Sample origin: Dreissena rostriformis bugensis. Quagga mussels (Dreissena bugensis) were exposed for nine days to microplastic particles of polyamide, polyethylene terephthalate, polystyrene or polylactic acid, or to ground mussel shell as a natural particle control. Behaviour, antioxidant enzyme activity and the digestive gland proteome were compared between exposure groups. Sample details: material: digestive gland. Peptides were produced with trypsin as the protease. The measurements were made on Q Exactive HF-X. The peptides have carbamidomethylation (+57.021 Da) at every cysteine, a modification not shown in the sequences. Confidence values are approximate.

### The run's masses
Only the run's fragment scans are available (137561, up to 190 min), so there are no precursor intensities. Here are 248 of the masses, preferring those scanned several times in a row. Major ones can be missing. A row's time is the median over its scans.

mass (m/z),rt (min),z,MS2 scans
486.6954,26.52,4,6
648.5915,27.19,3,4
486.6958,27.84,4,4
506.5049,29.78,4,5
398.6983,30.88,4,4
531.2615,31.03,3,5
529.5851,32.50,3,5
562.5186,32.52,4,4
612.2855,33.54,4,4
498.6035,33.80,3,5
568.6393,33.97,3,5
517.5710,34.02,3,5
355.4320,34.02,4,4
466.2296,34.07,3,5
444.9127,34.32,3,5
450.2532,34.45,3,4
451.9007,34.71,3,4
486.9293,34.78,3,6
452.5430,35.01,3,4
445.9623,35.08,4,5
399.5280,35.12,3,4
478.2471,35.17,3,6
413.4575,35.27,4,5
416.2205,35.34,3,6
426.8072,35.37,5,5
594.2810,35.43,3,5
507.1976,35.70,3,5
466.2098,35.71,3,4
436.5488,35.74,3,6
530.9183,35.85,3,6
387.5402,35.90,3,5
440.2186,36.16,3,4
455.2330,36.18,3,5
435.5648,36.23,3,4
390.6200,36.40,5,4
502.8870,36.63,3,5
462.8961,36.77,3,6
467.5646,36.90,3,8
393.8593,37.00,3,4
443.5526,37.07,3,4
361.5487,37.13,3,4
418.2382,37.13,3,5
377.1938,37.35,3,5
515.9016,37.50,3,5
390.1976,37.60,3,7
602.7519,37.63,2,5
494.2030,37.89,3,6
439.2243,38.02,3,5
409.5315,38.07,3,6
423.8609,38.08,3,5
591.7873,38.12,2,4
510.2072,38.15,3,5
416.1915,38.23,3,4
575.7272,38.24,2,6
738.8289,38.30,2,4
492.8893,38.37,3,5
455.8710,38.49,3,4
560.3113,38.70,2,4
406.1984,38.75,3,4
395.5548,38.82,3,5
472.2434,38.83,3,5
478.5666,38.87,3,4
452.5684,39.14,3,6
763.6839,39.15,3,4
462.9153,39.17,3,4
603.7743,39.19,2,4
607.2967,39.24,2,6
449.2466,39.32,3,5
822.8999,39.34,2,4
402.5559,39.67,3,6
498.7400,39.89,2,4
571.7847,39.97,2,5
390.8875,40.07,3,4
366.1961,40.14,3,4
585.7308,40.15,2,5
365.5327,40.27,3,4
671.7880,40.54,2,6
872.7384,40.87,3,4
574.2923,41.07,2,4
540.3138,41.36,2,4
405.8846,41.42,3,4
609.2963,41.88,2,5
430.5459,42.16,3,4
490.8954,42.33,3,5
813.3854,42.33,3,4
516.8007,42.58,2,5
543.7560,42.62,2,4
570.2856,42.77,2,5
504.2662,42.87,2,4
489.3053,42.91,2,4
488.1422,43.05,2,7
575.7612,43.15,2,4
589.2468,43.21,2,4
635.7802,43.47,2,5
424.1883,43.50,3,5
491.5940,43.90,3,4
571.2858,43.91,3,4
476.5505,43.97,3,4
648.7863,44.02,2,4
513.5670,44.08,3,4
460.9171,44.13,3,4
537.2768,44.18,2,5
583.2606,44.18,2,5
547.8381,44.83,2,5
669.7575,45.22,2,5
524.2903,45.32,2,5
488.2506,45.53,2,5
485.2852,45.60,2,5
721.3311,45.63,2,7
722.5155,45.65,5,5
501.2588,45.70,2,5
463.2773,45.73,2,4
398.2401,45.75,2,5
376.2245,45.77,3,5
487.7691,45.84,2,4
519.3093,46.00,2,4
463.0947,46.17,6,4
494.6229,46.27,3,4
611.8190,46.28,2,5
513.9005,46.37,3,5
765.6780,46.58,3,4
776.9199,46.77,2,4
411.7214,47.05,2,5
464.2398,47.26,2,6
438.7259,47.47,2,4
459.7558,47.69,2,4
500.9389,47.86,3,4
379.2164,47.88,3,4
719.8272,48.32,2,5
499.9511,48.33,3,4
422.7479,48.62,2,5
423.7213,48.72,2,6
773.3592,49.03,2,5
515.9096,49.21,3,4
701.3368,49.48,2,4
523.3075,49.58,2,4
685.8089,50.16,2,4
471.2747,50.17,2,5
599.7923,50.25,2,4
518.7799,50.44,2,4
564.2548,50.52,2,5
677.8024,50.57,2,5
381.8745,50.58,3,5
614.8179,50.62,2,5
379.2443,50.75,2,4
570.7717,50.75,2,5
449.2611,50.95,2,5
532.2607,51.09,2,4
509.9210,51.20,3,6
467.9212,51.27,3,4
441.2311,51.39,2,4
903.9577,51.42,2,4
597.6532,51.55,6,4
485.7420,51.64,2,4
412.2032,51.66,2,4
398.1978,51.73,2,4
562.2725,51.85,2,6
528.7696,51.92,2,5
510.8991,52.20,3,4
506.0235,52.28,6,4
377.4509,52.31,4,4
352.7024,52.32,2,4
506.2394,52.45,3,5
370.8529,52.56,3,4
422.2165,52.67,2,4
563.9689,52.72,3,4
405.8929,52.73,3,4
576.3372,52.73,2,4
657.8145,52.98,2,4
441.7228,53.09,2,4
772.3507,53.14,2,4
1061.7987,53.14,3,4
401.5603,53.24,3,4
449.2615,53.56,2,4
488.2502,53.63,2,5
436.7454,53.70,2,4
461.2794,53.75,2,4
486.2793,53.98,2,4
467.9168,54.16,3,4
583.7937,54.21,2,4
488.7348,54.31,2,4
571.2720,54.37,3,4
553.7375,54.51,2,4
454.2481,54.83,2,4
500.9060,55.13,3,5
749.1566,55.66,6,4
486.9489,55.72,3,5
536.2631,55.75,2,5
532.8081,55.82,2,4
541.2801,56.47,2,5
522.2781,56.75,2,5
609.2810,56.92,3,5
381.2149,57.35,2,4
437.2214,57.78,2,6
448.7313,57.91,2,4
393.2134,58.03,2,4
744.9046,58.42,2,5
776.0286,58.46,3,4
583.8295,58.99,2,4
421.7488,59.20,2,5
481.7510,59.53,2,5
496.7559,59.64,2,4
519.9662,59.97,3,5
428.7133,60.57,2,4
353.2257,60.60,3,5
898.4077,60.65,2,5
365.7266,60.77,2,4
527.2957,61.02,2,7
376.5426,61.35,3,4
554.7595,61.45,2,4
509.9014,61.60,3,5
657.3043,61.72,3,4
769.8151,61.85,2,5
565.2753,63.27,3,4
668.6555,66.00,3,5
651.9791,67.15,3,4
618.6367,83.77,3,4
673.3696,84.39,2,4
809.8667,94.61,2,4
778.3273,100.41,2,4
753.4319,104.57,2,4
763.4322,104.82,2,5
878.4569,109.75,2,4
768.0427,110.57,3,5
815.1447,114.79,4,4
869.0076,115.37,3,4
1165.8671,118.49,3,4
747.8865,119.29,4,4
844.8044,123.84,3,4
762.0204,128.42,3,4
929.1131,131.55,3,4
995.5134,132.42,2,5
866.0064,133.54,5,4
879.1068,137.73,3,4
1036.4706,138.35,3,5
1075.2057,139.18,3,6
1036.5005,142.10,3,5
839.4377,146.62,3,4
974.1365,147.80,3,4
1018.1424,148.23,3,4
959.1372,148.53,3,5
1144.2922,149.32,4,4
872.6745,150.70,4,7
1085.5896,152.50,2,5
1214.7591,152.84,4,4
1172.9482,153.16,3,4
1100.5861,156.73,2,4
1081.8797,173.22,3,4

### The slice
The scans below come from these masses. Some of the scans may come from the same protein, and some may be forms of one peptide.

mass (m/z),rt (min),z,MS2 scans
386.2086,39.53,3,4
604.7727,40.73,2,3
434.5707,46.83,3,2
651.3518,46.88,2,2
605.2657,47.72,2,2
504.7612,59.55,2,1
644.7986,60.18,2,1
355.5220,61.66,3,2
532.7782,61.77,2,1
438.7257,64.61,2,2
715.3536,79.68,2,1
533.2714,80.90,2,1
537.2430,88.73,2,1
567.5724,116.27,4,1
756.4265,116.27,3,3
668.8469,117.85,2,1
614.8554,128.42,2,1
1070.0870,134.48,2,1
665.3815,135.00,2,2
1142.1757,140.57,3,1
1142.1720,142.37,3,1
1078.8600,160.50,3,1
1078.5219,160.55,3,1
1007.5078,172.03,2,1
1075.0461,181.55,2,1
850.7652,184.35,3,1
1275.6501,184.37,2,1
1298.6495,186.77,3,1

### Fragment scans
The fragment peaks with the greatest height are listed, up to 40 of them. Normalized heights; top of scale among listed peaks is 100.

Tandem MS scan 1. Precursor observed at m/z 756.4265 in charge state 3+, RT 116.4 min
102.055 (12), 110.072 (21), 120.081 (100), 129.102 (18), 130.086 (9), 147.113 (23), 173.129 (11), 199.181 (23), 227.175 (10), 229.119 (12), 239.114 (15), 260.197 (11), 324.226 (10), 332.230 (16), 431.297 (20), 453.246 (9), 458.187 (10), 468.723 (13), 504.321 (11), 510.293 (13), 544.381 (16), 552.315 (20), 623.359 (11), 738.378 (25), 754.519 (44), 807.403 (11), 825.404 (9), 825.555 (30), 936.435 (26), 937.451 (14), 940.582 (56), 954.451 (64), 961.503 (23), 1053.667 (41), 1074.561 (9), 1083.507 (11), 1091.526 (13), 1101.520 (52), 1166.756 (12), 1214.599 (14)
Call: HTTIVADSEFLLDAPIIVGKK [0.99]
Protein: Dolichyl-diphosphooligosaccharide--protein glycosyltransferase 48 kDa subunit (DPMN_119533, A0A9D4GLX7, Dreissena polymorpha)
Interpreted peaks:
immonium F 120.081
b9 954.451
y9 940.582
b10 1101.520
y7 754.519
y10 1053.667
y8 825.555
b9-H2O 936.435
b7 738.378
y1 147.113
internal LL-CO 199.181
immonium H 110.072
b5 552.315
y4 431.297
y1-H2O 129.102
y5 544.381
y3 332.230
b2 239.114
b11 1214.599
b9-H2O²⁺ 468.723
internal LD 229.119
immonium E 102.055
y11 1166.756
b10-H2O 1083.507
b8-H2O 807.403
internal LL 227.175
internal PII 324.226
b8 825.404
b4 453.246
y1-NH3 130.086

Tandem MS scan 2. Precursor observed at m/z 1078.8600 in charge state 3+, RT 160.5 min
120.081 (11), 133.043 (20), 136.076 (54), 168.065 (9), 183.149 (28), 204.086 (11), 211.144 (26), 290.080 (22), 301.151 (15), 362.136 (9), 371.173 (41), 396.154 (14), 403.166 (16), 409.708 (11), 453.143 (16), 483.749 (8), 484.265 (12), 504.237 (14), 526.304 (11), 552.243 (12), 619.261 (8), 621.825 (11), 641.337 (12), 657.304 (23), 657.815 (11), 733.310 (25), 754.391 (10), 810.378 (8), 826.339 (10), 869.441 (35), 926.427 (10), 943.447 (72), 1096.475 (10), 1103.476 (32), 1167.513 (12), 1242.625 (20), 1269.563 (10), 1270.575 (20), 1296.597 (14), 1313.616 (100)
Call: IVQNADLDPIYYCELLPLCPINDNGDAK picked at isotope +1 [0.90]
Protein: Saposin B-type domain-containing protein (DPMN_086593, A0A9D4QW42, Dreissena polymorpha)
Interpreted peaks:
y12 1313.616
y9 943.447
immonium Y 136.076
internal PLC 371.173
b8 869.441
y10 1103.476
internal PI-CO 183.149
internal PI 211.144
y7 733.310
y12²⁺ 657.304
internal CE 290.080
immonium C(cam) 133.043
b11 1242.625
internal YCE 453.143
internal CEL 403.166
y5 504.237
y12-NH3 1296.597
y10²⁺ 552.243
b6 641.337
b5 526.304
internal PIYYCE 826.339
y9-NH3 926.427
y6 619.261

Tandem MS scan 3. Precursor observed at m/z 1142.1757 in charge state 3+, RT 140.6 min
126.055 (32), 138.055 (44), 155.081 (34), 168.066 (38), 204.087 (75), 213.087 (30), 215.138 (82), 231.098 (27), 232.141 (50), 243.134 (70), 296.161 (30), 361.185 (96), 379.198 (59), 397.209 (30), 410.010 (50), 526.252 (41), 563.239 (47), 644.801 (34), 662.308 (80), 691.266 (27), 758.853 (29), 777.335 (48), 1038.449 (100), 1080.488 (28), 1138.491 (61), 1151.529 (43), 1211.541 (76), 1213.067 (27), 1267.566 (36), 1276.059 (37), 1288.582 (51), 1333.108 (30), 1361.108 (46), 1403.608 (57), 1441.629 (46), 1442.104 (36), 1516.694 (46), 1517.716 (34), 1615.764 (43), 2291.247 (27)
Call: ELATECGLEFDEENTAVIDHLNFDVSDEGR [0.99]
Protein: Dolichyl-diphosphooligosaccharide--protein glycosyltransferase 48 kDa subunit (DPMN_119533, A0A9D4GLX7, Dreissena polymorpha)
Interpreted peaks:
y9 1038.449
y3 361.185
a2 215.138
y6 662.308
y21²⁺ 1211.541
b2 243.134
y12 1403.608
y11 1288.582
y2 232.141
y7 777.335
y5 563.239
y13 1516.694
y24²⁺ 1361.108
y10 1151.529
y14 1615.764
b5-H2O 526.252
y22²⁺ 1276.059
y22-NH3²⁺ 1267.566
y11²⁺ 644.801
b3-H2O 296.161
b4-H2O 397.209
internal TE-H2O 213.087
y13²⁺ 758.853
y19²⁺ 1080.488
internal TE 231.098

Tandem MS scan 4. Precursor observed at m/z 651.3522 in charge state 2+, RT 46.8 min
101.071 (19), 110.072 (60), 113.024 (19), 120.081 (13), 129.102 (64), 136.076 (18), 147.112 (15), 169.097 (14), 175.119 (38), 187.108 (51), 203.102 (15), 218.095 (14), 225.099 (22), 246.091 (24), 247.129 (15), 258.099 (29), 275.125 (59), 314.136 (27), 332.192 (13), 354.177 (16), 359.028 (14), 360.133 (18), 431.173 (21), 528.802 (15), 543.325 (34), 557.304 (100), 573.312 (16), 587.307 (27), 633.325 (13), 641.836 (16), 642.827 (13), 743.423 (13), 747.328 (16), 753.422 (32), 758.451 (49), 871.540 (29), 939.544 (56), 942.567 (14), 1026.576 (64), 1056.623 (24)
Call: NMNAISKPLASR [0.99]
Protein: H/ACA ribonucleoprotein complex subunit 2 (DPMN_166619, A0A9D4F2F7, Dreissena polymorpha)
Interpreted peaks:
y7 758.451
y1 175.119
y5 543.325
y8 871.540
y10 1056.623
b2 246.091
b4 431.173
b3 360.133
y10²⁺ 528.802
a2 218.095
y9 942.567
precursor-NH3²⁺ 642.827

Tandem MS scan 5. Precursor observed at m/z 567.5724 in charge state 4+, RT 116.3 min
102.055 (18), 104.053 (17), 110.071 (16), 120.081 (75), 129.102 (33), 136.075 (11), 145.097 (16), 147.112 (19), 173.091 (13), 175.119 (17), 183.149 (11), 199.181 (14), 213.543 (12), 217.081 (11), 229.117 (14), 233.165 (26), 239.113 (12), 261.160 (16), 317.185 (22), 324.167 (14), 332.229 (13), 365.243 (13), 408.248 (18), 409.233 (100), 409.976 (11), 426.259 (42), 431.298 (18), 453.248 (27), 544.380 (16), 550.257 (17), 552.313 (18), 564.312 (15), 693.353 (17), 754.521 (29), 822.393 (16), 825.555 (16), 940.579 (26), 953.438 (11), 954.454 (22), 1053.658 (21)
The same neutral mass as scan 1, at another charge and at about the same time. Shared peaks include that scan's y1, y3, y4, y5, y7, y8, y9 and y10.
Call: HTTIVADSEFLLDAPIIVGKK [0.99]
Protein: Dolichyl-diphosphooligosaccharide--protein glycosyltransferase 48 kDa subunit (DPMN_119533, A0A9D4GLX7, Dreissena polymorpha)
Interpreted peaks:
immonium F 120.081
y1-H2O 129.102
y7 754.521
b4 453.248
y9 940.579
b9 954.454
y10 1053.658
y1 147.112
y4 431.298
b5 552.313
immonium E 102.055
immonium H 110.071
y8 825.555
y5 544.380
y3 332.229
b2 239.113
Likely also present: IKDYLLMEEEFIR (3+, m/z 566.96): y1 175.119, y4 564.312, y5 693.353, y6 822.393, y7 953.438

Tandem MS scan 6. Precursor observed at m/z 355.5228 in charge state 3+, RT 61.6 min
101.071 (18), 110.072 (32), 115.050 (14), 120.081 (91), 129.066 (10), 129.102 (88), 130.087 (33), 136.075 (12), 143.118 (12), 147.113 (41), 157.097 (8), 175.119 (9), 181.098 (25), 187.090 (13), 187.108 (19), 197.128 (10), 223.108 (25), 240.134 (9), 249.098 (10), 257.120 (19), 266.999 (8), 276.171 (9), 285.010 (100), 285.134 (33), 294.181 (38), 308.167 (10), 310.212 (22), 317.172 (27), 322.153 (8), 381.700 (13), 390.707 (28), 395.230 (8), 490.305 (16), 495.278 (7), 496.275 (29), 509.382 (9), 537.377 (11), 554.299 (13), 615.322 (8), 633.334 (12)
Call: NGLFHTTFK [0.99]
Protein: Dolichyl-diphosphooligosaccharide--protein glycosyltransferase 48 kDa subunit (DPMN_119533, A0A9D4GLX7, Dreissena polymorpha)
Interpreted peaks:
immonium F 120.081
y1-H2O 129.102
y1 147.113
y2 294.181
internal FH 285.134
y1-NH3 130.087
immonium H 110.072
y4 496.275
y6²⁺ 390.707
y5²⁺ 317.172
y6-H2O²⁺ 381.700
y5 633.334
y5-H2O²⁺ 308.167
y2-H2O 276.171
y3 395.230
y5-H2O 615.322

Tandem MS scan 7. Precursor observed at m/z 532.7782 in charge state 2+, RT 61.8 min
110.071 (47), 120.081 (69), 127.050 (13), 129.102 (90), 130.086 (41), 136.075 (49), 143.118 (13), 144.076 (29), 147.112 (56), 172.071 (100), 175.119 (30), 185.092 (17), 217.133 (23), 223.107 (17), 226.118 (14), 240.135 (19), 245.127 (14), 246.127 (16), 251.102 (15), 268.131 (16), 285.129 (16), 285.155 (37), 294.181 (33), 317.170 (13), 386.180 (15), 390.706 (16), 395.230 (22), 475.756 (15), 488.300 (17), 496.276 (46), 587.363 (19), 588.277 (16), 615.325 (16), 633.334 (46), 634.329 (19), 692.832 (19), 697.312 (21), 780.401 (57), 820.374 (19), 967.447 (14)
Same neutral mass as scan 6, at another charge and at about the same time. Recurring here: scan 6's y1, y2, y3, y4, y5, y5²⁺ and y6²⁺.
Call: NGLFHTTFK [0.99]
Protein: Dolichyl-diphosphooligosaccharide--protein glycosyltransferase 48 kDa subunit (DPMN_119533, A0A9D4GLX7, Dreissena polymorpha)
Interpreted peaks:
b2 172.071
y1-H2O 129.102
immonium F 120.081
y6 780.401
y1 147.112
immonium H 110.071
y5 633.334
y4 496.276
y1-NH3 130.086
b3 285.155
y2 294.181
a2 144.076
y3 395.230
y6²⁺ 390.706
b3-NH3 268.131
y5-H2O 615.325
internal FHT 386.180
y8²⁺ 475.756
y5²⁺ 317.170

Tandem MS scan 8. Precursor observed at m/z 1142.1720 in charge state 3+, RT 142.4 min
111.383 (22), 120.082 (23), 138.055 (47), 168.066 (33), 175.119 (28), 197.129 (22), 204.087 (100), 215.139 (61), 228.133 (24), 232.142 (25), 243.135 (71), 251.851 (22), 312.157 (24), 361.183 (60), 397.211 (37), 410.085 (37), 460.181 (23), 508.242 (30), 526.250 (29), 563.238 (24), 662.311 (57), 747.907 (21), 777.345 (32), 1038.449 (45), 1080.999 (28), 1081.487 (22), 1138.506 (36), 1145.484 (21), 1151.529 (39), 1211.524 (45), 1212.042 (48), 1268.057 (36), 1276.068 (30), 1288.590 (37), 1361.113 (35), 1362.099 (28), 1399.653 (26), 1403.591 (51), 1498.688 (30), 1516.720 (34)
The same precursor as scan 3, but 2 min later. Recurring here: scan 3's y9, y10, y11, y12, y13, y21²⁺, y22²⁺ and y24²⁺.
Call: ELATECGLEFDEENTAVIDHLNFDVSDEGR [0.99]
Protein: Dolichyl-diphosphooligosaccharide--protein glycosyltransferase 48 kDa subunit (DPMN_119533, A0A9D4GLX7, Dreissena polymorpha)
Interpreted peaks:
b2 243.135
a2 215.139
y3 361.183
y6 662.311
y12 1403.591
y9 1038.449
y21²⁺ 1211.524
y10 1151.529
y11 1288.590
b4-H2O 397.211
y24²⁺ 1361.113
y13 1516.720
y7 777.345
y13-H2O 1498.688
y22²⁺ 1276.068
b5-H2O 526.250
y1 175.119
y2 232.142
y5 563.238
internal LN 228.133
immonium F 120.082

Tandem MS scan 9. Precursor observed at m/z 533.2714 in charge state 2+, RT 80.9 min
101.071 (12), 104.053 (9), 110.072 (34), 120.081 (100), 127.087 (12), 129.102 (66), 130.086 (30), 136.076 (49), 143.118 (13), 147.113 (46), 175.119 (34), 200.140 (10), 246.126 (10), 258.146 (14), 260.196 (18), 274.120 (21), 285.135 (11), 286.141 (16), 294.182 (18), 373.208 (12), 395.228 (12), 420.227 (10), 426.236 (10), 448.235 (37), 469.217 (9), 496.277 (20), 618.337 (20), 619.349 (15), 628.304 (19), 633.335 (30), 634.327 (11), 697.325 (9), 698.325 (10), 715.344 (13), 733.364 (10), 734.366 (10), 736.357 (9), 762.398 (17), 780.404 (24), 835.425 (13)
Compared with scan 6, this peptide measures about 0.98 Da heavier. The peaks in common include that scan's y1, y2, y3, y4 and y5.
Call: N(+0.98)GLFHTTFK [0.95]
Protein: Dolichyl-diphosphooligosaccharide--protein glycosyltransferase 48 kDa subunit (DPMN_119533, A0A9D4GLX7, Dreissena polymorpha)
Interpreted peaks:
immonium F 120.081
y1-H2O 129.102
y1 147.113
immonium H 110.072
y1-NH3 130.086
y5 633.335
y6 780.404
y4 496.277
y2 294.182
y6-H2O 762.398
b3 286.141
a3 258.146
y3 395.228
internal FH 285.135

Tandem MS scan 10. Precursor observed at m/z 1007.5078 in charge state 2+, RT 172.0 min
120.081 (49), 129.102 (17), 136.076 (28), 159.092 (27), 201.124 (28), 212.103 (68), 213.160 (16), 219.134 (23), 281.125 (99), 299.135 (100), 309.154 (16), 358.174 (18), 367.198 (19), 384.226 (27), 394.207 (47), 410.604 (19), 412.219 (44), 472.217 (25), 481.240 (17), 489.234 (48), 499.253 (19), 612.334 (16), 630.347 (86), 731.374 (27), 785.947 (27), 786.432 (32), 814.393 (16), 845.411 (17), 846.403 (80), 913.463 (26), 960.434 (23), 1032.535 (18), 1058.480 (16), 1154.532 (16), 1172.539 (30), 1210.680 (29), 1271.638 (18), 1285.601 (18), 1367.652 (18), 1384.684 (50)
Call: NPPYPYLDPDIVPNSISI [0.99]
Protein: Uncharacterized protein (DPMN_159604, A0A9D4IQV8, Dreissena polymorpha)
Interpreted peaks:
internal PNS 299.135
internal PNS-H2O 281.125
y6 630.347
b2 212.103
b12 1384.684
internal PYLD 489.234
internal PNSI 412.219
b10 1172.539
y2-H2O 201.124
immonium Y 136.076
internal PPYPYL 731.374
b4 472.217
b8 960.434
y2 219.134
internal PNSIS 499.253
internal PPY 358.174
b12-NH3 1367.652
b11 1285.601
b7 845.411
y6-H2O 612.334
b10-H2O 1154.532
b3 309.154

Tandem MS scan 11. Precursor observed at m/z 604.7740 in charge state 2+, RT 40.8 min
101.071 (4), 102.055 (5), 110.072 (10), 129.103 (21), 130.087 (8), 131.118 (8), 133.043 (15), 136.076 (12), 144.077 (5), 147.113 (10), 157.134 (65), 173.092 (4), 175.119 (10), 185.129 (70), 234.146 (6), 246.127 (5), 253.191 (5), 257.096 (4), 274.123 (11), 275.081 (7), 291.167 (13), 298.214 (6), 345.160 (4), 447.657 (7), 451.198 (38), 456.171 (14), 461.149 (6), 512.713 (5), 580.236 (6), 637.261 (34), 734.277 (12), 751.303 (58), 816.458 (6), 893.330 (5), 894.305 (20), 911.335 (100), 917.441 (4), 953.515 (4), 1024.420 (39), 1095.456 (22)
Call: IAICNGECGSK [0.95]
Protein: Saposin B-type domain-containing protein (DPMN_086593, A0A9D4QW42, Dreissena polymorpha)
Interpreted peaks:
y8 911.335
b2 185.129
a2 157.134
y7 751.303
y9 1024.420
y4 451.198
y6 637.261
y10 1095.456
y1-H2O 129.103
y8-NH3 894.305
immonium C(cam) 133.043
y8²⁺ 456.171
y3 291.167
y7-NH3 734.277
internal IC 274.123
y1 147.113
y1-NH3 130.087
internal CN 275.081
y8-NH3²⁺ 447.657
y5 580.236
y2 234.146
b3 298.214
internal CNGE 461.149
y8-H2O 893.330
internal IC-CO 246.127
y9²⁺ 512.713
immonium E 102.055
internal AIC 345.160

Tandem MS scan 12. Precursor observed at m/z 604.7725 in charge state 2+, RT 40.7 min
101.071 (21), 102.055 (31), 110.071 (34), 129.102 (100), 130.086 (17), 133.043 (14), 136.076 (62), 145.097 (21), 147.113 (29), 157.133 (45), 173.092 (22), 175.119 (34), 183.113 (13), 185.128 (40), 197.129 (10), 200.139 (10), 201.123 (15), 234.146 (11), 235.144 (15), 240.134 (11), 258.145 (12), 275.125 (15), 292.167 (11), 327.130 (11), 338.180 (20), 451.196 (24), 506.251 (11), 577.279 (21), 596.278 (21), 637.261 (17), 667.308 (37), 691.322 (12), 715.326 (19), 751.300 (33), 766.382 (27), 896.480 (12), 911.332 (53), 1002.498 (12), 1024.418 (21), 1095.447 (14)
The same precursor as scan 11 and at about the same time. Recurring here: scan 11's y1, y2, y4, y6, y7, y8, y9 and y10.
Call: IAICNGECGSK [0.95]
Protein: Saposin B-type domain-containing protein (DPMN_086593, A0A9D4QW42, Dreissena polymorpha)
Interpreted peaks:
y1-H2O 129.102
y8 911.332
a2 157.133
b2 185.128
y7 751.300
immonium E 102.055
y1 147.113
y4 451.196
y9 1024.418
y6 637.261
y1-NH3 130.086
y10 1095.447
immonium C(cam) 133.043
y2 234.146

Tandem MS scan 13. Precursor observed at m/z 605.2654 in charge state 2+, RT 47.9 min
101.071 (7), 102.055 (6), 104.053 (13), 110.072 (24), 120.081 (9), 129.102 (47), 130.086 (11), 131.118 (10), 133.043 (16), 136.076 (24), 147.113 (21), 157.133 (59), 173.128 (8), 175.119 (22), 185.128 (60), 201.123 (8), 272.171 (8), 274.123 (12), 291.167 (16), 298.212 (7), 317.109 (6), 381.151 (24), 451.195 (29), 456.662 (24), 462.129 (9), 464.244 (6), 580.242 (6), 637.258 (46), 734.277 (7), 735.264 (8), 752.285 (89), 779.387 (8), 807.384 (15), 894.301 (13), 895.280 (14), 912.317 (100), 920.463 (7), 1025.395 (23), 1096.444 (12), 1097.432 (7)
Compared with scan 11, the neutral mass is about 0.98 Da heavier. Shared peaks include scan 11's b2, b3, y1, y3, y4, y5 and y6. Shifted by that mass, divided by the ion's charge: that scan's y7 to 752.285, y8 to 912.317, y8²⁺ to 456.662, y9 to 1025.395, y10 to 1096.444.
Call: IAICN(+0.98)GECGSK [0.99]
Protein: Saposin B-type domain-containing protein (DPMN_086593, A0A9D4QW42, Dreissena polymorpha)
Interpreted peaks:
y8 912.317
y7 752.285
b2 185.128
a2 157.133
y1-H2O 129.102
y6 637.258
y4 451.195
y8²⁺ 456.662
y9 1025.395
y1 147.113
y3 291.167
immonium C(cam) 133.043
y8-NH3 895.280
y8-H2O 894.301
internal IC 274.123
y10 1096.444
y1-NH3 130.086
internal CN(+0.98)GE 462.129
y7-NH3 735.264
y7-H2O 734.277
b3 298.212
y5 580.242
immonium E 102.055

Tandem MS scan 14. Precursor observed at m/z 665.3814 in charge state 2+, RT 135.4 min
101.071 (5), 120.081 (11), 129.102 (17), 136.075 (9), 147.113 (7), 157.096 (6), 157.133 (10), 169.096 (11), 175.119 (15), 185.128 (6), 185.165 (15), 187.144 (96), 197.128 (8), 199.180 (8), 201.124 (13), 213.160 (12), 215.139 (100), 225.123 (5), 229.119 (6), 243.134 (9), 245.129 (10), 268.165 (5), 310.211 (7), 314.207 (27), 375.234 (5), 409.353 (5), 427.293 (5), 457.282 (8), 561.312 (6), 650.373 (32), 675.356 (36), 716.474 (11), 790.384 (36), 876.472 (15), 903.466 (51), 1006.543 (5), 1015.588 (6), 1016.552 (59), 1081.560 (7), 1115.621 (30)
Call: TLVLLDNWSLR [0.99]
Protein: Dolichyl-diphosphooligosaccharide--protein glycosyltransferase 48 kDa subunit (DPMN_119533, A0A9D4GLX7, Dreissena polymorpha)
Interpreted peaks:
b2 215.139
a2 187.144
y8 1016.552
y7 903.466
y6 790.384
y5 675.356
y9 1115.621
b3 314.207
internal LV-CO 185.165
y1 175.119
internal SL 201.124
internal LV 213.160
b2-H2O 197.128
y4 561.312
internal LD 229.119
y3 375.234
b4 427.293

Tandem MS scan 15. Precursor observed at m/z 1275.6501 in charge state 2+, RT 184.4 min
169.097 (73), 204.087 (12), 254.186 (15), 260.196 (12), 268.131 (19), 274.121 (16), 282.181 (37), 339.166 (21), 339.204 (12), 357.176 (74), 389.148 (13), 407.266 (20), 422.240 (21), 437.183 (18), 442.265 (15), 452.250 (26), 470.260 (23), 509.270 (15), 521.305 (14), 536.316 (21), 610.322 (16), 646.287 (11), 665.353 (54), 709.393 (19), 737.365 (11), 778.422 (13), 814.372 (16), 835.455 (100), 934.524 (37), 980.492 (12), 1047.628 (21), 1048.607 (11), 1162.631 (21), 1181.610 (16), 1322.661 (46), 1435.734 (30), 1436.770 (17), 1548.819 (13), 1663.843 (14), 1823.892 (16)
Call: TSPAIGTVCN(+0.98)LLCDIVGIEEFIK [0.98]
Protein: Saposin B-type domain-containing protein (DPMN_086593, A0A9D4QW42, Dreissena polymorpha)
Interpreted peaks:
y7 835.455
b4 357.176
internal PA 169.097
y5 665.353
y11 1322.661
y8 934.524
internal PAI 282.181
y12 1435.734
b5-H2O 452.250
b5 470.260
b4-H2O 339.166
y4 536.316
y9 1047.628
y10 1162.631
y3 407.266
b3-H2O 268.131
b8-H2O 709.393
y15 1823.892
y21²⁺ 1181.610
b7-H2O 610.322
internal LC 274.121
a5 442.265
b6-H2O 509.270
y14 1663.843
y6 778.422
y13 1548.819
internal CN(+0.98)L 389.148
internal PAIG 339.204
y2 260.196

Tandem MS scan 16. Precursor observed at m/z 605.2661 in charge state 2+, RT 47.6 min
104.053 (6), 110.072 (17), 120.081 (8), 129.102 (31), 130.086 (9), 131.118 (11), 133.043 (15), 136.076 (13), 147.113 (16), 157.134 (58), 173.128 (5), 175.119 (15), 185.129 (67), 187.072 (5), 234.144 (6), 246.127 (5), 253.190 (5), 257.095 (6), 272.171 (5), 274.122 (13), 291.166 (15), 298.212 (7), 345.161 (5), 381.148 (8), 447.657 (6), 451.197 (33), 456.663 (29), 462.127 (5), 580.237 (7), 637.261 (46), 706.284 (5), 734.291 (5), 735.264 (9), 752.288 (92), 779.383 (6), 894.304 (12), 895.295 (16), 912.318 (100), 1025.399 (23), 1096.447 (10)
The same precursor as scan 13 and at about the same time. Recurring here: scan 13's y4, y5, y6, y7, y8, y8²⁺, y9 and y10.
Call: IAICN(+0.98)GECGSK [0.98]
Protein: Saposin B-type domain-containing protein (DPMN_086593, A0A9D4QW42, Dreissena polymorpha)
Interpreted peaks:
y8 912.318
y7 752.288
b2 185.129
a2 157.134
y6 637.261
y4 451.197
y1-H2O 129.102
y8²⁺ 456.663
y9 1025.399
y1 147.113
y8-NH3 895.295
y3 291.166
immonium C(cam) 133.043
internal IC 274.122
y8-H2O 894.304
y10 1096.447
y7-NH3 735.264
y1-NH3 130.086
b3 298.212
y5 580.237
y2 234.144
y8-H2O²⁺ 447.657
internal CN(+0.98)GE 462.127
internal IC-CO 246.127
internal AIC 345.161
internal GE 187.072

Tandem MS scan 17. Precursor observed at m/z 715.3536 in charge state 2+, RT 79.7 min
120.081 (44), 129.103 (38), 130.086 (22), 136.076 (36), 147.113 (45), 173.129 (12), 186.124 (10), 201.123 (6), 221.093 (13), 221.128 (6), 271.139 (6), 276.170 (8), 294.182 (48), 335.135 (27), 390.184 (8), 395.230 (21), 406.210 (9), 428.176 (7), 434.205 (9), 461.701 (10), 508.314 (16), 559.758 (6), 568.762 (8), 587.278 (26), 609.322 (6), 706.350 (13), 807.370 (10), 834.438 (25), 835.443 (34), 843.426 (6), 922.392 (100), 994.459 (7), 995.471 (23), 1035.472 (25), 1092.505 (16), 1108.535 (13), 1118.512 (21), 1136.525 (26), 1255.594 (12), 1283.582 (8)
Call: SLRDDGYDLTFK [0.99]
Protein: Dolichyl-diphosphooligosaccharide--protein glycosyltransferase 48 kDa subunit (DPMN_119533, A0A9D4GLX7, Dreissena polymorpha)
Interpreted peaks:
b8 922.392
y2 294.182
y1 147.113
immonium F 120.081
y1-H2O 129.103
immonium Y 136.076
b5 587.278
b10 1136.525
b9 1035.472
y1-NH3 130.086
b10-H2O 1118.512
y3 395.230
y4 508.314
internal GY 221.093
a10 1108.535
precursor-H2O²⁺ 706.350
a11 1255.594
a2 173.129
b8²⁺ 461.701
b7 807.370
b10²⁺ 568.762
y2-H2O 276.170
b11 1283.582
b2 201.123
y7 843.426
b10-H2O²⁺ 559.758

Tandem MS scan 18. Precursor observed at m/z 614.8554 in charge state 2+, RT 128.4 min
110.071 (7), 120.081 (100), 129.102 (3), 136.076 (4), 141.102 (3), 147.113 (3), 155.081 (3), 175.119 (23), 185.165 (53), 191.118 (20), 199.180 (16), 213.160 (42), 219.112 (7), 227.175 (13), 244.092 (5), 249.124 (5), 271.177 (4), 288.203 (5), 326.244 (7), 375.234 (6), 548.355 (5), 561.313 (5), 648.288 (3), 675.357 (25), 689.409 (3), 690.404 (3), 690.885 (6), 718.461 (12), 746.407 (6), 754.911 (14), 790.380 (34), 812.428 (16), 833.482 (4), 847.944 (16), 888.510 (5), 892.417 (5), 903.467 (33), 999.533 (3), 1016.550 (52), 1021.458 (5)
Compared with scan 14, this peptide measures about 101.05 Da lighter. The peaks in common include scan 14's y1, y3, y4, y5, y6, y7 and y8. Moved by the same mass: scan 14's b3 to 213.160 (b2 here), b4 to 326.244 (b3 here).
Call: LVLLDNWSLR [0.99]
Protein: Dolichyl-diphosphooligosaccharide--protein glycosyltransferase 48 kDa subunit (DPMN_119533, A0A9D4GLX7, Dreissena polymorpha)
Interpreted peaks:
a2 185.165
y8 1016.550
b2 213.160
y6 790.380
y7 903.467
y5 675.357
y1 175.119
internal LL-CO 199.180
internal LL 227.175
b3 326.244
y3 375.234
y4 561.313
y2 288.203
y2-NH3 271.177
y8-NH3 999.533

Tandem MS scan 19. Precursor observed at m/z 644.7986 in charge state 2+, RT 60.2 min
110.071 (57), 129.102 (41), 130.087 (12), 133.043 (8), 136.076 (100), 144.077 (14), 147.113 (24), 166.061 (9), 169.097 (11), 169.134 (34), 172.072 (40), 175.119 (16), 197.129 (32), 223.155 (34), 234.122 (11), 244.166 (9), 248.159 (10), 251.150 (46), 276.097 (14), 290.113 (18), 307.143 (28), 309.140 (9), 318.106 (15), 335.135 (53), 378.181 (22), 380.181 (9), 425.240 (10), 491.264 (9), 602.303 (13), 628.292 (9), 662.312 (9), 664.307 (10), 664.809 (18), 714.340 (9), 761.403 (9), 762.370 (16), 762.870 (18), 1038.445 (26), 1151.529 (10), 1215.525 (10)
Against scan 8, the neutral mass is about 2135.91 Da lighter. The peaks in common include that scan's y1, y6, y9 and y10.
Call: HLNFDVSDEGR [0.80]
Protein: Dolichyl-diphosphooligosaccharide--protein glycosyltransferase 48 kDa subunit (DPMN_119533, A0A9D4GLX7, Dreissena polymorpha), if the peptide is right
Interpreted peaks:
immonium H 110.071
b2 251.150
a2 223.155
y9 1038.445
y1 175.119
y10 1151.529
y6 662.312

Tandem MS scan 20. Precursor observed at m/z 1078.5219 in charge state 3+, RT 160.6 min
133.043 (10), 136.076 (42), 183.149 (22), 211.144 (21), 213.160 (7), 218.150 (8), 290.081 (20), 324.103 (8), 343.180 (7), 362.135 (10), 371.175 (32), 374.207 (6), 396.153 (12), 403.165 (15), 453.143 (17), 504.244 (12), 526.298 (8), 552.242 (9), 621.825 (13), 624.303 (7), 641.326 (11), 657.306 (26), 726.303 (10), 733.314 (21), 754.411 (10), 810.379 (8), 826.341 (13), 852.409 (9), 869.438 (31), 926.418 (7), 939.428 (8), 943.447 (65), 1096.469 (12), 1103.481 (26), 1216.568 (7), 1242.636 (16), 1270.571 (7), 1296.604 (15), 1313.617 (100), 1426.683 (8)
Call: IVQNADLDPIYYCELLPLCPINDNGDAK [0.99]
Protein: Saposin B-type domain-containing protein (DPMN_086593, A0A9D4QW42, Dreissena polymorpha)
Interpreted peaks:
y12 1313.617
y9 943.447
immonium Y 136.076
internal PLC 371.175
b8 869.438
y12²⁺ 657.306
y10 1103.481
internal PI-CO 183.149
y7 733.314
internal PI 211.144
internal CE 290.081
internal YCE 453.143
b11 1242.636
internal CEL 403.165
y12-NH3 1296.604
internal PIYYCE 826.341
y5 504.244
b6 641.326
b7 754.411
immonium C(cam) 133.043
y10²⁺ 552.242
b8-NH3 852.409
b5 526.298
y2 218.150
internal YC 324.103
y11 1216.568
b6-NH3 624.303
b2 213.160
y9-NH3 926.418
internal PIY 374.207

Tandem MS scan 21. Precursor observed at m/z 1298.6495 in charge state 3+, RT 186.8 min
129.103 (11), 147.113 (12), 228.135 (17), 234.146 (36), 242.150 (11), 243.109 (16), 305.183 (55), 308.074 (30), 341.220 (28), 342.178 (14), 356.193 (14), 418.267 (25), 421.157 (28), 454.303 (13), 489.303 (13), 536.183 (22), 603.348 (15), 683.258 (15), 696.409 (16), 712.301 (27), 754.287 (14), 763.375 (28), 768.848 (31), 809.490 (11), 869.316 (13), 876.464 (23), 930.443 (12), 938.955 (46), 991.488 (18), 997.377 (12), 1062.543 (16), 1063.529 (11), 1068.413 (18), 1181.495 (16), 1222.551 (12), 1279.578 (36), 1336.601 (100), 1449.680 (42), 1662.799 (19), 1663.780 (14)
Call: M(+15.99)CIDFADQALNELLNIILQGGVIGGCADLCNALASK [0.90]
Protein: Saposin B-type domain-containing protein (DPMN_086593, A0A9D4QW42, Dreissena polymorpha)
Interpreted peaks:
y13 1336.601
y3 305.183
y14 1449.680
y12 1279.578
y2 234.146
b2 308.074
b3 421.157
y7 763.375
internal LLN 341.220
y4 418.267
y8 876.464
b4 536.183
y17 1662.799
y9 991.488
b9 1068.413
internal LN 228.135
b10 1181.495
internal QGG 243.109
b5 683.258
y6 603.348
b6 754.287
internal LQGG 356.193
internal QGGV 342.178
y5 489.303
internal LLNI 454.303
b7 869.316
b8 997.377
y1 147.113
y11 1222.551
internal LQ 242.150
y1-H2O 129.103

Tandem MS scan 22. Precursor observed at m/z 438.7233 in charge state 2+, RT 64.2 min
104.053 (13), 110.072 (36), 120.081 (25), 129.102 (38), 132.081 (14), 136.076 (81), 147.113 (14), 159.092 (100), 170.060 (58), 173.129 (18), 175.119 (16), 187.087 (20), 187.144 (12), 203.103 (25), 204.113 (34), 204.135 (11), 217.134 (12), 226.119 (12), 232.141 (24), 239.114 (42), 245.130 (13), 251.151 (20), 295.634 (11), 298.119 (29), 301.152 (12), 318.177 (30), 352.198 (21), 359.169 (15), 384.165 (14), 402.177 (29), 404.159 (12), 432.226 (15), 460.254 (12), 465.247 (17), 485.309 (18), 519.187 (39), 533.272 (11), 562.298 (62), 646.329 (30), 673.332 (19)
Call: WQPFNGK [0.99]
Protein: Dolichyl-diphosphooligosaccharide--protein glycosyltransferase 48 kDa subunit (DPMN_119533, A0A9D4GLX7, Dreissena polymorpha)
Interpreted peaks:
immonium W 159.092
y5 562.298
y1-H2O 129.102
y3 318.177
b2-NH3 298.119
immonium F 120.081
y6-NH3 673.332
y4 465.247
internal PFN 359.169
y1 147.113
y3-NH3 301.152
y2 204.135

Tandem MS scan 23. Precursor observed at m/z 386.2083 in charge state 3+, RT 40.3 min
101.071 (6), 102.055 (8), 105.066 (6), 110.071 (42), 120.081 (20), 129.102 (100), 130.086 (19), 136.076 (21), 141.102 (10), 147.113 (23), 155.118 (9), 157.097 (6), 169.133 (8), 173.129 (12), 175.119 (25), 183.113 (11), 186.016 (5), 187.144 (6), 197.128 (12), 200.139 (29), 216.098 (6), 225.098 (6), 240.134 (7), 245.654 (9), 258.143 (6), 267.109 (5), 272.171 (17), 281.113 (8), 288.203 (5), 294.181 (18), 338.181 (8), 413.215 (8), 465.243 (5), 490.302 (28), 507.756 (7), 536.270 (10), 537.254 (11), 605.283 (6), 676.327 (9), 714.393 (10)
Call: NLSQSHPVFK [0.99]
Protein: Uncharacterized protein (DPMN_159604, A0A9D4IQV8, Dreissena polymorpha)
Interpreted peaks:
y1-H2O 129.102
immonium H 110.071
a2 200.139
y4 490.302
y1 147.113
immonium F 120.081
y1-NH3 130.086
y2 294.181
y3²⁺ 197.128
y6 714.393
y4²⁺ 245.654
y7-NH3²⁺ 413.215
immonium Q 101.071
y8²⁺ 465.243

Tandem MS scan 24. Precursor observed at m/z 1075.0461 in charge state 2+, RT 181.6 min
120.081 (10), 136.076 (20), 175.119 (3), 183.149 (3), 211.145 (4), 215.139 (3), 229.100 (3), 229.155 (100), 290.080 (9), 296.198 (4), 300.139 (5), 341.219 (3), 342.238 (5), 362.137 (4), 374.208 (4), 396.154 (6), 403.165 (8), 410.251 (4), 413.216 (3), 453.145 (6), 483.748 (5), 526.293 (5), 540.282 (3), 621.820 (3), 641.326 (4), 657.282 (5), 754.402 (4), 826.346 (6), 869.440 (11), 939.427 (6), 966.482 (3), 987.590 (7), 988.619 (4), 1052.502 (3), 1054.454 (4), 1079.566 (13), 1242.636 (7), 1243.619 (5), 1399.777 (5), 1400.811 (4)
Compared with scan 20, the neutral mass is about 1084.47 Da lighter. Shared peaks include scan 20's b5, b6, b7, b8 and b11. Shifted by that mass: that scan's y12 to 229.155 (y2 here).
Call: IVQNADLDPIYYCELLPL [0.99]
Protein: Saposin B-type domain-containing protein (DPMN_086593, A0A9D4QW42, Dreissena polymorpha)
Interpreted peaks:
y2 229.155
immonium Y 136.076
b10 1079.566
b8 869.440
internal CE 290.080
internal CEL 403.165
b11 1242.636
internal YCE 453.145
internal PIYYCE 826.346
b5 526.293
y3 342.238
b7 754.402
y2-H2O 211.145
b6 641.326
internal PIY 374.208
y8-H2O 1052.502
b3 341.219
internal VQNA 413.216
b9 966.482

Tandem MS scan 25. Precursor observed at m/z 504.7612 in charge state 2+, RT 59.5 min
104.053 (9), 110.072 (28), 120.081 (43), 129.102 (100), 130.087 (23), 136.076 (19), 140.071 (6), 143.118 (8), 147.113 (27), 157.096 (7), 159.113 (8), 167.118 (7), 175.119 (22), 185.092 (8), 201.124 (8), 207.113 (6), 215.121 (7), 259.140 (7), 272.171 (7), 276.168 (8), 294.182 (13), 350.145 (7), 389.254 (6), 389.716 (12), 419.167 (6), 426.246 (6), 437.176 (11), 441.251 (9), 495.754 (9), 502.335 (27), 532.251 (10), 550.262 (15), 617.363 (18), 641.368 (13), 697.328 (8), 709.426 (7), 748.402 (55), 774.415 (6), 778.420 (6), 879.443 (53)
Call: ETHSIFFK [0.99]
Protein: Dolichyl-diphosphooligosaccharide--protein glycosyltransferase 48 kDa subunit (DPMN_119533, A0A9D4GLX7, Dreissena polymorpha)
Interpreted peaks:
y1-H2O 129.102
immonium F 120.081
immonium H 110.072
y1 147.113
y1-NH3 130.087
b5-H2O 550.262
y2 294.182
y5 641.368
y6²⁺ 389.716
b4-H2O 437.176
y3 441.251
precursor-H2O²⁺ 495.754
y2-H2O 276.168
b6-H2O 697.328
b3-H2O 350.145
y6 778.420

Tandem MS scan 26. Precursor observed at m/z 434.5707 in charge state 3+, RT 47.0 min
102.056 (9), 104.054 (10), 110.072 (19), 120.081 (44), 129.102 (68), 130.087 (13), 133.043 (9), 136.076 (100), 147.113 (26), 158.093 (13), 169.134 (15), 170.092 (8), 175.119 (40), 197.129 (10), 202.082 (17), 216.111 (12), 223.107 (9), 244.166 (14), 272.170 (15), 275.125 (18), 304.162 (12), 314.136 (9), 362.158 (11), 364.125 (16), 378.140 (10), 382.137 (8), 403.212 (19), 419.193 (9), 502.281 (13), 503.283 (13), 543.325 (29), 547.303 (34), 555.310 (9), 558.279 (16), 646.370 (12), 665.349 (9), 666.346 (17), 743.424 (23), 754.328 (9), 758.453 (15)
The same neutral mass as scan 4, at another charge and at about the same time. Shared peaks include that scan's y1, y5 and y7.
Call: NMNAISKPLASR [0.90]
Protein: H/ACA ribonucleoprotein complex subunit 2 (DPMN_166619, A0A9D4F2F7, Dreissena polymorpha)
Interpreted peaks:
y1 175.119
y5 543.325
y7 758.453
y5²⁺ 272.170
y1-NH3 158.093
immonium M 104.054

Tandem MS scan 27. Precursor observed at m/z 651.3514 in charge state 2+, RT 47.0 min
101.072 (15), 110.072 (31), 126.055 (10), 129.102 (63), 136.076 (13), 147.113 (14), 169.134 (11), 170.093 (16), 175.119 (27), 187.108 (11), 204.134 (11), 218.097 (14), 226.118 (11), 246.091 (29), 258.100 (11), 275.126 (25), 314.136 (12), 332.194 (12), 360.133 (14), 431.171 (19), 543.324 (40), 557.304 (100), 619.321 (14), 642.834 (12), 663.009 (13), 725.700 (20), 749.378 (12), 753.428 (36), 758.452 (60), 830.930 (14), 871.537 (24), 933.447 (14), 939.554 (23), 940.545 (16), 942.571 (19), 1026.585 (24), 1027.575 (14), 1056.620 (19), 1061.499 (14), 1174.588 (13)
The same precursor as scan 4 and at about the same time. Recurring here: that scan's b3, b4, y1, y5, y7, y8, y9 and y10.
Call: NMNAISKPLASR [0.99]
Protein: H/ACA ribonucleoprotein complex subunit 2 (DPMN_166619, A0A9D4F2F7, Dreissena polymorpha)
Interpreted peaks:
y7 758.452
y5 543.324
b2 246.091
y1 175.119
y8 871.537
y9 942.571
b4 431.171
y10 1056.620
a2 218.097
b3 360.133
precursor-NH3²⁺ 642.834

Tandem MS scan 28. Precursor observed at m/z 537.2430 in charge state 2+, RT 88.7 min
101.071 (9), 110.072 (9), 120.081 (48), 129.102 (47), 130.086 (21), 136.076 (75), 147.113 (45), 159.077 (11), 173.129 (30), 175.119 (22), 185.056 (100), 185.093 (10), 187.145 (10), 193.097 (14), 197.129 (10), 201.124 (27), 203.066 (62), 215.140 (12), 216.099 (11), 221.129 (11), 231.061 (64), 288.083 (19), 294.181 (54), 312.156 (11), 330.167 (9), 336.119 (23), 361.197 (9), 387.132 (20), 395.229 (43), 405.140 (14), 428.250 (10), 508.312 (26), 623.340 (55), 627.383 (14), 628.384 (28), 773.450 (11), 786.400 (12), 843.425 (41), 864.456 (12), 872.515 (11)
Against scan 17, this peptide measures about 356.22 Da lighter. Recurring here: that scan's y1, y2, y3, y4 and y7. Moved by the same mass: scan 17's b5 to 231.061 (b2 here).
Call: DDGYDLTFK [0.99]
Protein: Dolichyl-diphosphooligosaccharide--protein glycosyltransferase 48 kDa subunit (DPMN_119533, A0A9D4GLX7, Dreissena polymorpha)
Interpreted peaks:
immonium Y 136.076
b2 231.061
a2 203.066
y5 623.340
y2 294.181
immonium F 120.081
y1-H2O 129.102
y1 147.113
y3 395.229
y7 843.425
y4 508.312
internal DGY 336.119
y1-NH3 130.086
b3 288.083
internal LT 215.140
y6 786.400
internal DLT-H2O 312.156
internal LT-CO 187.145
internal LT-H2O 197.129
internal DLT 330.167

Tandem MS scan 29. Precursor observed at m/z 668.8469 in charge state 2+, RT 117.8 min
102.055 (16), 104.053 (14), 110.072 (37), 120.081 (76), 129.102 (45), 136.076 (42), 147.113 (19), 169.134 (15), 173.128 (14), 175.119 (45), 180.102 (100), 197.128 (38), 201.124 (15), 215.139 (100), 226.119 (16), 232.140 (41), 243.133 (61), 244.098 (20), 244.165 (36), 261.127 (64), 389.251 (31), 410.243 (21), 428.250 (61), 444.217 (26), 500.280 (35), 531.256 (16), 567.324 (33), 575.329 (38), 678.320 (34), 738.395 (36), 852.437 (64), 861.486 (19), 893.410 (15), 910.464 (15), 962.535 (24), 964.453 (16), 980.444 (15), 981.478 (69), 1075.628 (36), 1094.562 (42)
Call: ELLENYWTIR [0.99]
Protein: CRAL/TRIO N-terminal domain-containing protein (DPMN_170287, A0A9D4ICR1, Dreissena polymorpha)
Interpreted peaks:
a2 215.139
y7 981.478
y6 852.437
b2 243.133
y1 175.119
immonium Y 136.076
y8 1094.562
y4 575.329
y5 738.395
y3 389.251
a1 102.055
y7-NH3 964.453

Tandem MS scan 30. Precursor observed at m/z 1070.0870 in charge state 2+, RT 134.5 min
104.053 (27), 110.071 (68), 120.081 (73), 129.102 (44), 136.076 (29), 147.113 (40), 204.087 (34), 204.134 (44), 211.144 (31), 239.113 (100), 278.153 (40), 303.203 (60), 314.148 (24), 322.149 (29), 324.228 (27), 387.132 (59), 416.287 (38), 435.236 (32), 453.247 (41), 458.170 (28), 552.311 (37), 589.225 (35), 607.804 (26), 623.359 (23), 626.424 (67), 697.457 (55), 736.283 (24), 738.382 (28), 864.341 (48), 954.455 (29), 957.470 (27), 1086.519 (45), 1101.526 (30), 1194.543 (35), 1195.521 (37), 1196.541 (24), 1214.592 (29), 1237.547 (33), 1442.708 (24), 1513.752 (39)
Relative to scan 1, this peptide measures about 128.10 Da lighter. Shared peaks include that scan's b2, b4, b5, b7, b9, b10, b11 and y1. Shifted by that mass: scan 1's y3 to 204.134 (y2 here), y4 to 303.203 (y3 here), y5 to 416.287 (y4 here), y7 to 626.424 (y6 here), y8 to 697.457 (y7 here).
Call: HTTIVADSEFLLDAPIIVGK [0.99]
Protein: Dolichyl-diphosphooligosaccharide--protein glycosyltransferase 48 kDa subunit (DPMN_119533, A0A9D4GLX7, Dreissena polymorpha)
Interpreted peaks:
b2 239.113
immonium F 120.081
immonium H 110.071
y6 626.424
y3 303.203
y7 697.457
y1-H2O 129.102
y2 204.134
b4 453.247
y1 147.113
b14 1513.752
y4 416.287
b5 552.311
b4-H2O 435.236
internal PI 211.144
b10 1101.526
b11 1214.592
b9 954.455
b3-H2O 322.149
b7 738.382
internal PII 324.228
b11²⁺ 607.804
b13 1442.708
b6 623.359

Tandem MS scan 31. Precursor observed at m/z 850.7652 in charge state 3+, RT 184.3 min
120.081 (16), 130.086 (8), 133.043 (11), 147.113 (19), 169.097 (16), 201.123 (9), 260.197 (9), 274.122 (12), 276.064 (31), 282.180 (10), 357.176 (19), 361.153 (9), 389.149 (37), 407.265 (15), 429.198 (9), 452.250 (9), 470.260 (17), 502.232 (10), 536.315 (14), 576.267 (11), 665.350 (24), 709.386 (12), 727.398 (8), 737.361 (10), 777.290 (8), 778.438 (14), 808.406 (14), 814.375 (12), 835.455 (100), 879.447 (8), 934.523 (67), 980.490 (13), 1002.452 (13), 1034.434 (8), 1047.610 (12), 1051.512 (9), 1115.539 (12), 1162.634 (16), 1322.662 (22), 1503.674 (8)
Same neutral mass as scan 15, at another charge and at about the same time. Recurring here: scan 15's y3, y5, y6, y7, y8, y9, y10 and y11.
Call: TSPAIGTVCN(+0.98)LLCDIVGIEEFIK [0.99]
Protein: Saposin B-type domain-containing protein (DPMN_086593, A0A9D4QW42, Dreissena polymorpha)
Interpreted peaks:
y7 835.455
y8 934.523
internal CN(+0.98)L 389.149
internal CN(+0.98) 276.064
y5 665.350
y11 1322.662
b4 357.176
y1 147.113
b5 470.260
y10 1162.634
immonium F 120.081
internal PA 169.097
y3 407.265
y6 778.438
b10 1002.452
internal LC 274.122
y9 1047.610
b11 1115.539
b8-H2O 709.386
immonium C(cam) 133.043
internal PAI 282.180
internal CN(+0.98)LL 502.232
internal TV 201.123
internal GIEE 429.198
internal TVC 361.153
b5-H2O 452.250
y2 260.197
b8 727.398
y1-NH3 130.086
b14 1503.674

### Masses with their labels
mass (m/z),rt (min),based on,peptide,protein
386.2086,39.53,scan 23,NLSQSHPVFK,Uncharacterized protein (A0A9D4IQV8)
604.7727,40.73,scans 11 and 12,IAICNGECGSK,Saposin B-type domain-containing protein (A0A9D4QW42)
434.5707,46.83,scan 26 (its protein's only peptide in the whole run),NMNAISKPLASR,H/ACA ribonucleoprotein complex subunit 2 (A0A9D4F2F7) (rests on one peptide)
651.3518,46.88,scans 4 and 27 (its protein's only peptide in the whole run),NMNAISKPLASR,H/ACA ribonucleoprotein complex subunit 2 (A0A9D4F2F7) (rests on one peptide)
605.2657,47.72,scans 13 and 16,IAICN(+0.98)GECGSK,Saposin B-type domain-containing protein (A0A9D4QW42)
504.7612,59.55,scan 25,ETHSIFFK,Dolichyl-diphosphooligosaccharide--protein glycosyltransferase 48 kDa subunit (A0A9D4GLX7)
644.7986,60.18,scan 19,HLNFDVSDEGR (uncertain),"Dolichyl-diphosphooligosaccharide--protein glycosyltransferase 48 kDa subunit (A0A9D4GLX7), if the peptide is right"
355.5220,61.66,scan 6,NGLFHTTFK,Dolichyl-diphosphooligosaccharide--protein glycosyltransferase 48 kDa subunit (A0A9D4GLX7)
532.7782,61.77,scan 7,NGLFHTTFK,Dolichyl-diphosphooligosaccharide--protein glycosyltransferase 48 kDa subunit (A0A9D4GLX7)
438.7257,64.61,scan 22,WQPFNGK,Dolichyl-diphosphooligosaccharide--protein glycosyltransferase 48 kDa subunit (A0A9D4GLX7)
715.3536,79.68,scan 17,SLRDDGYDLTFK,Dolichyl-diphosphooligosaccharide--protein glycosyltransferase 48 kDa subunit (A0A9D4GLX7)
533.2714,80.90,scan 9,N(+0.98)GLFHTTFK,Dolichyl-diphosphooligosaccharide--protein glycosyltransferase 48 kDa subunit (A0A9D4GLX7)
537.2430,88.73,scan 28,DDGYDLTFK,Dolichyl-diphosphooligosaccharide--protein glycosyltransferase 48 kDa subunit (A0A9D4GLX7)
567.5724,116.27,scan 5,HTTIVADSEFLLDAPIIVGKK,Dolichyl-diphosphooligosaccharide--protein glycosyltransferase 48 kDa subunit (A0A9D4GLX7)
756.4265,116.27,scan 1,HTTIVADSEFLLDAPIIVGKK,Dolichyl-diphosphooligosaccharide--protein glycosyltransferase 48 kDa subunit (A0A9D4GLX7)
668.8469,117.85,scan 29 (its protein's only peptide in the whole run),ELLENYWTIR,CRAL/TRIO N-terminal domain-containing protein (A0A9D4ICR1) (rests on one peptide)
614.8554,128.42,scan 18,LVLLDNWSLR,Dolichyl-diphosphooligosaccharide--protein glycosyltransferase 48 kDa subunit (A0A9D4GLX7)
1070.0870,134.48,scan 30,HTTIVADSEFLLDAPIIVGK,Dolichyl-diphosphooligosaccharide--protein glycosyltransferase 48 kDa subunit (A0A9D4GLX7)
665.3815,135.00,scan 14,TLVLLDNWSLR,Dolichyl-diphosphooligosaccharide--protein glycosyltransferase 48 kDa subunit (A0A9D4GLX7)
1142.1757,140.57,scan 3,ELATECGLEFDEENTAVIDHLNFDVSDEGR,Dolichyl-diphosphooligosaccharide--protein glycosyltransferase 48 kDa subunit (A0A9D4GLX7)
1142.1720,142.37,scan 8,ELATECGLEFDEENTAVIDHLNFDVSDEGR,Dolichyl-diphosphooligosaccharide--protein glycosyltransferase 48 kDa subunit (A0A9D4GLX7)
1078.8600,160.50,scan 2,IVQNADLDPIYYCELLPLCPINDNGDAK picked at isotope +1,Saposin B-type domain-containing protein (A0A9D4QW42)
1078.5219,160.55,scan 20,IVQNADLDPIYYCELLPLCPINDNGDAK,Saposin B-type domain-containing protein (A0A9D4QW42)
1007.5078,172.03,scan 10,NPPYPYLDPDIVPNSISI,Uncharacterized protein (A0A9D4IQV8)
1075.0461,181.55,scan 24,IVQNADLDPIYYCELLPL,Saposin B-type domain-containing protein (A0A9D4QW42)
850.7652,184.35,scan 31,TSPAIGTVCN(+0.98)LLCDIVGIEEFIK,Saposin B-type domain-containing protein (A0A9D4QW42)
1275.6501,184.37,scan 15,TSPAIGTVCN(+0.98)LLCDIVGIEEFIK,Saposin B-type domain-containing protein (A0A9D4QW42)
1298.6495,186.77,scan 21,M(+15.99)CIDFADQALNELLNIILQGGVIGGCADLCNALASK,Saposin B-type domain-containing protein (A0A9D4QW42)

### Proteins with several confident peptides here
- Scans 1, 3, 5, 6, 7, 8, 9, 14, 17, 18, 22, 25, 28 and 30: 10 peptides of Dolichyl-diphosphooligosaccharide--protein glycosyltransferase 48 kDa subunit (DPMN_119533, A0A9D4GLX7, Dreissena polymorpha). These scans cover residues 27-57, 120-170, 324-330 and 351-359 of its 437 residues. Scan 19 may belong here too.
- Scans 2, 11, 12, 13, 15, 16, 20, 21, 24 and 31: 5 peptides of Saposin B-type domain-containing protein (DPMN_086593, A0A9D4QW42, Dreissena polymorpha). These scans cover residues 54-140 and 232-242 of its 260 residues.
- Scans 10 and 23: 2 peptides of Uncharacterized protein (DPMN_159604, A0A9D4IQV8, Dreissena polymorpha). These scans cover residues 375-384 and 648-665 of its 665 residues.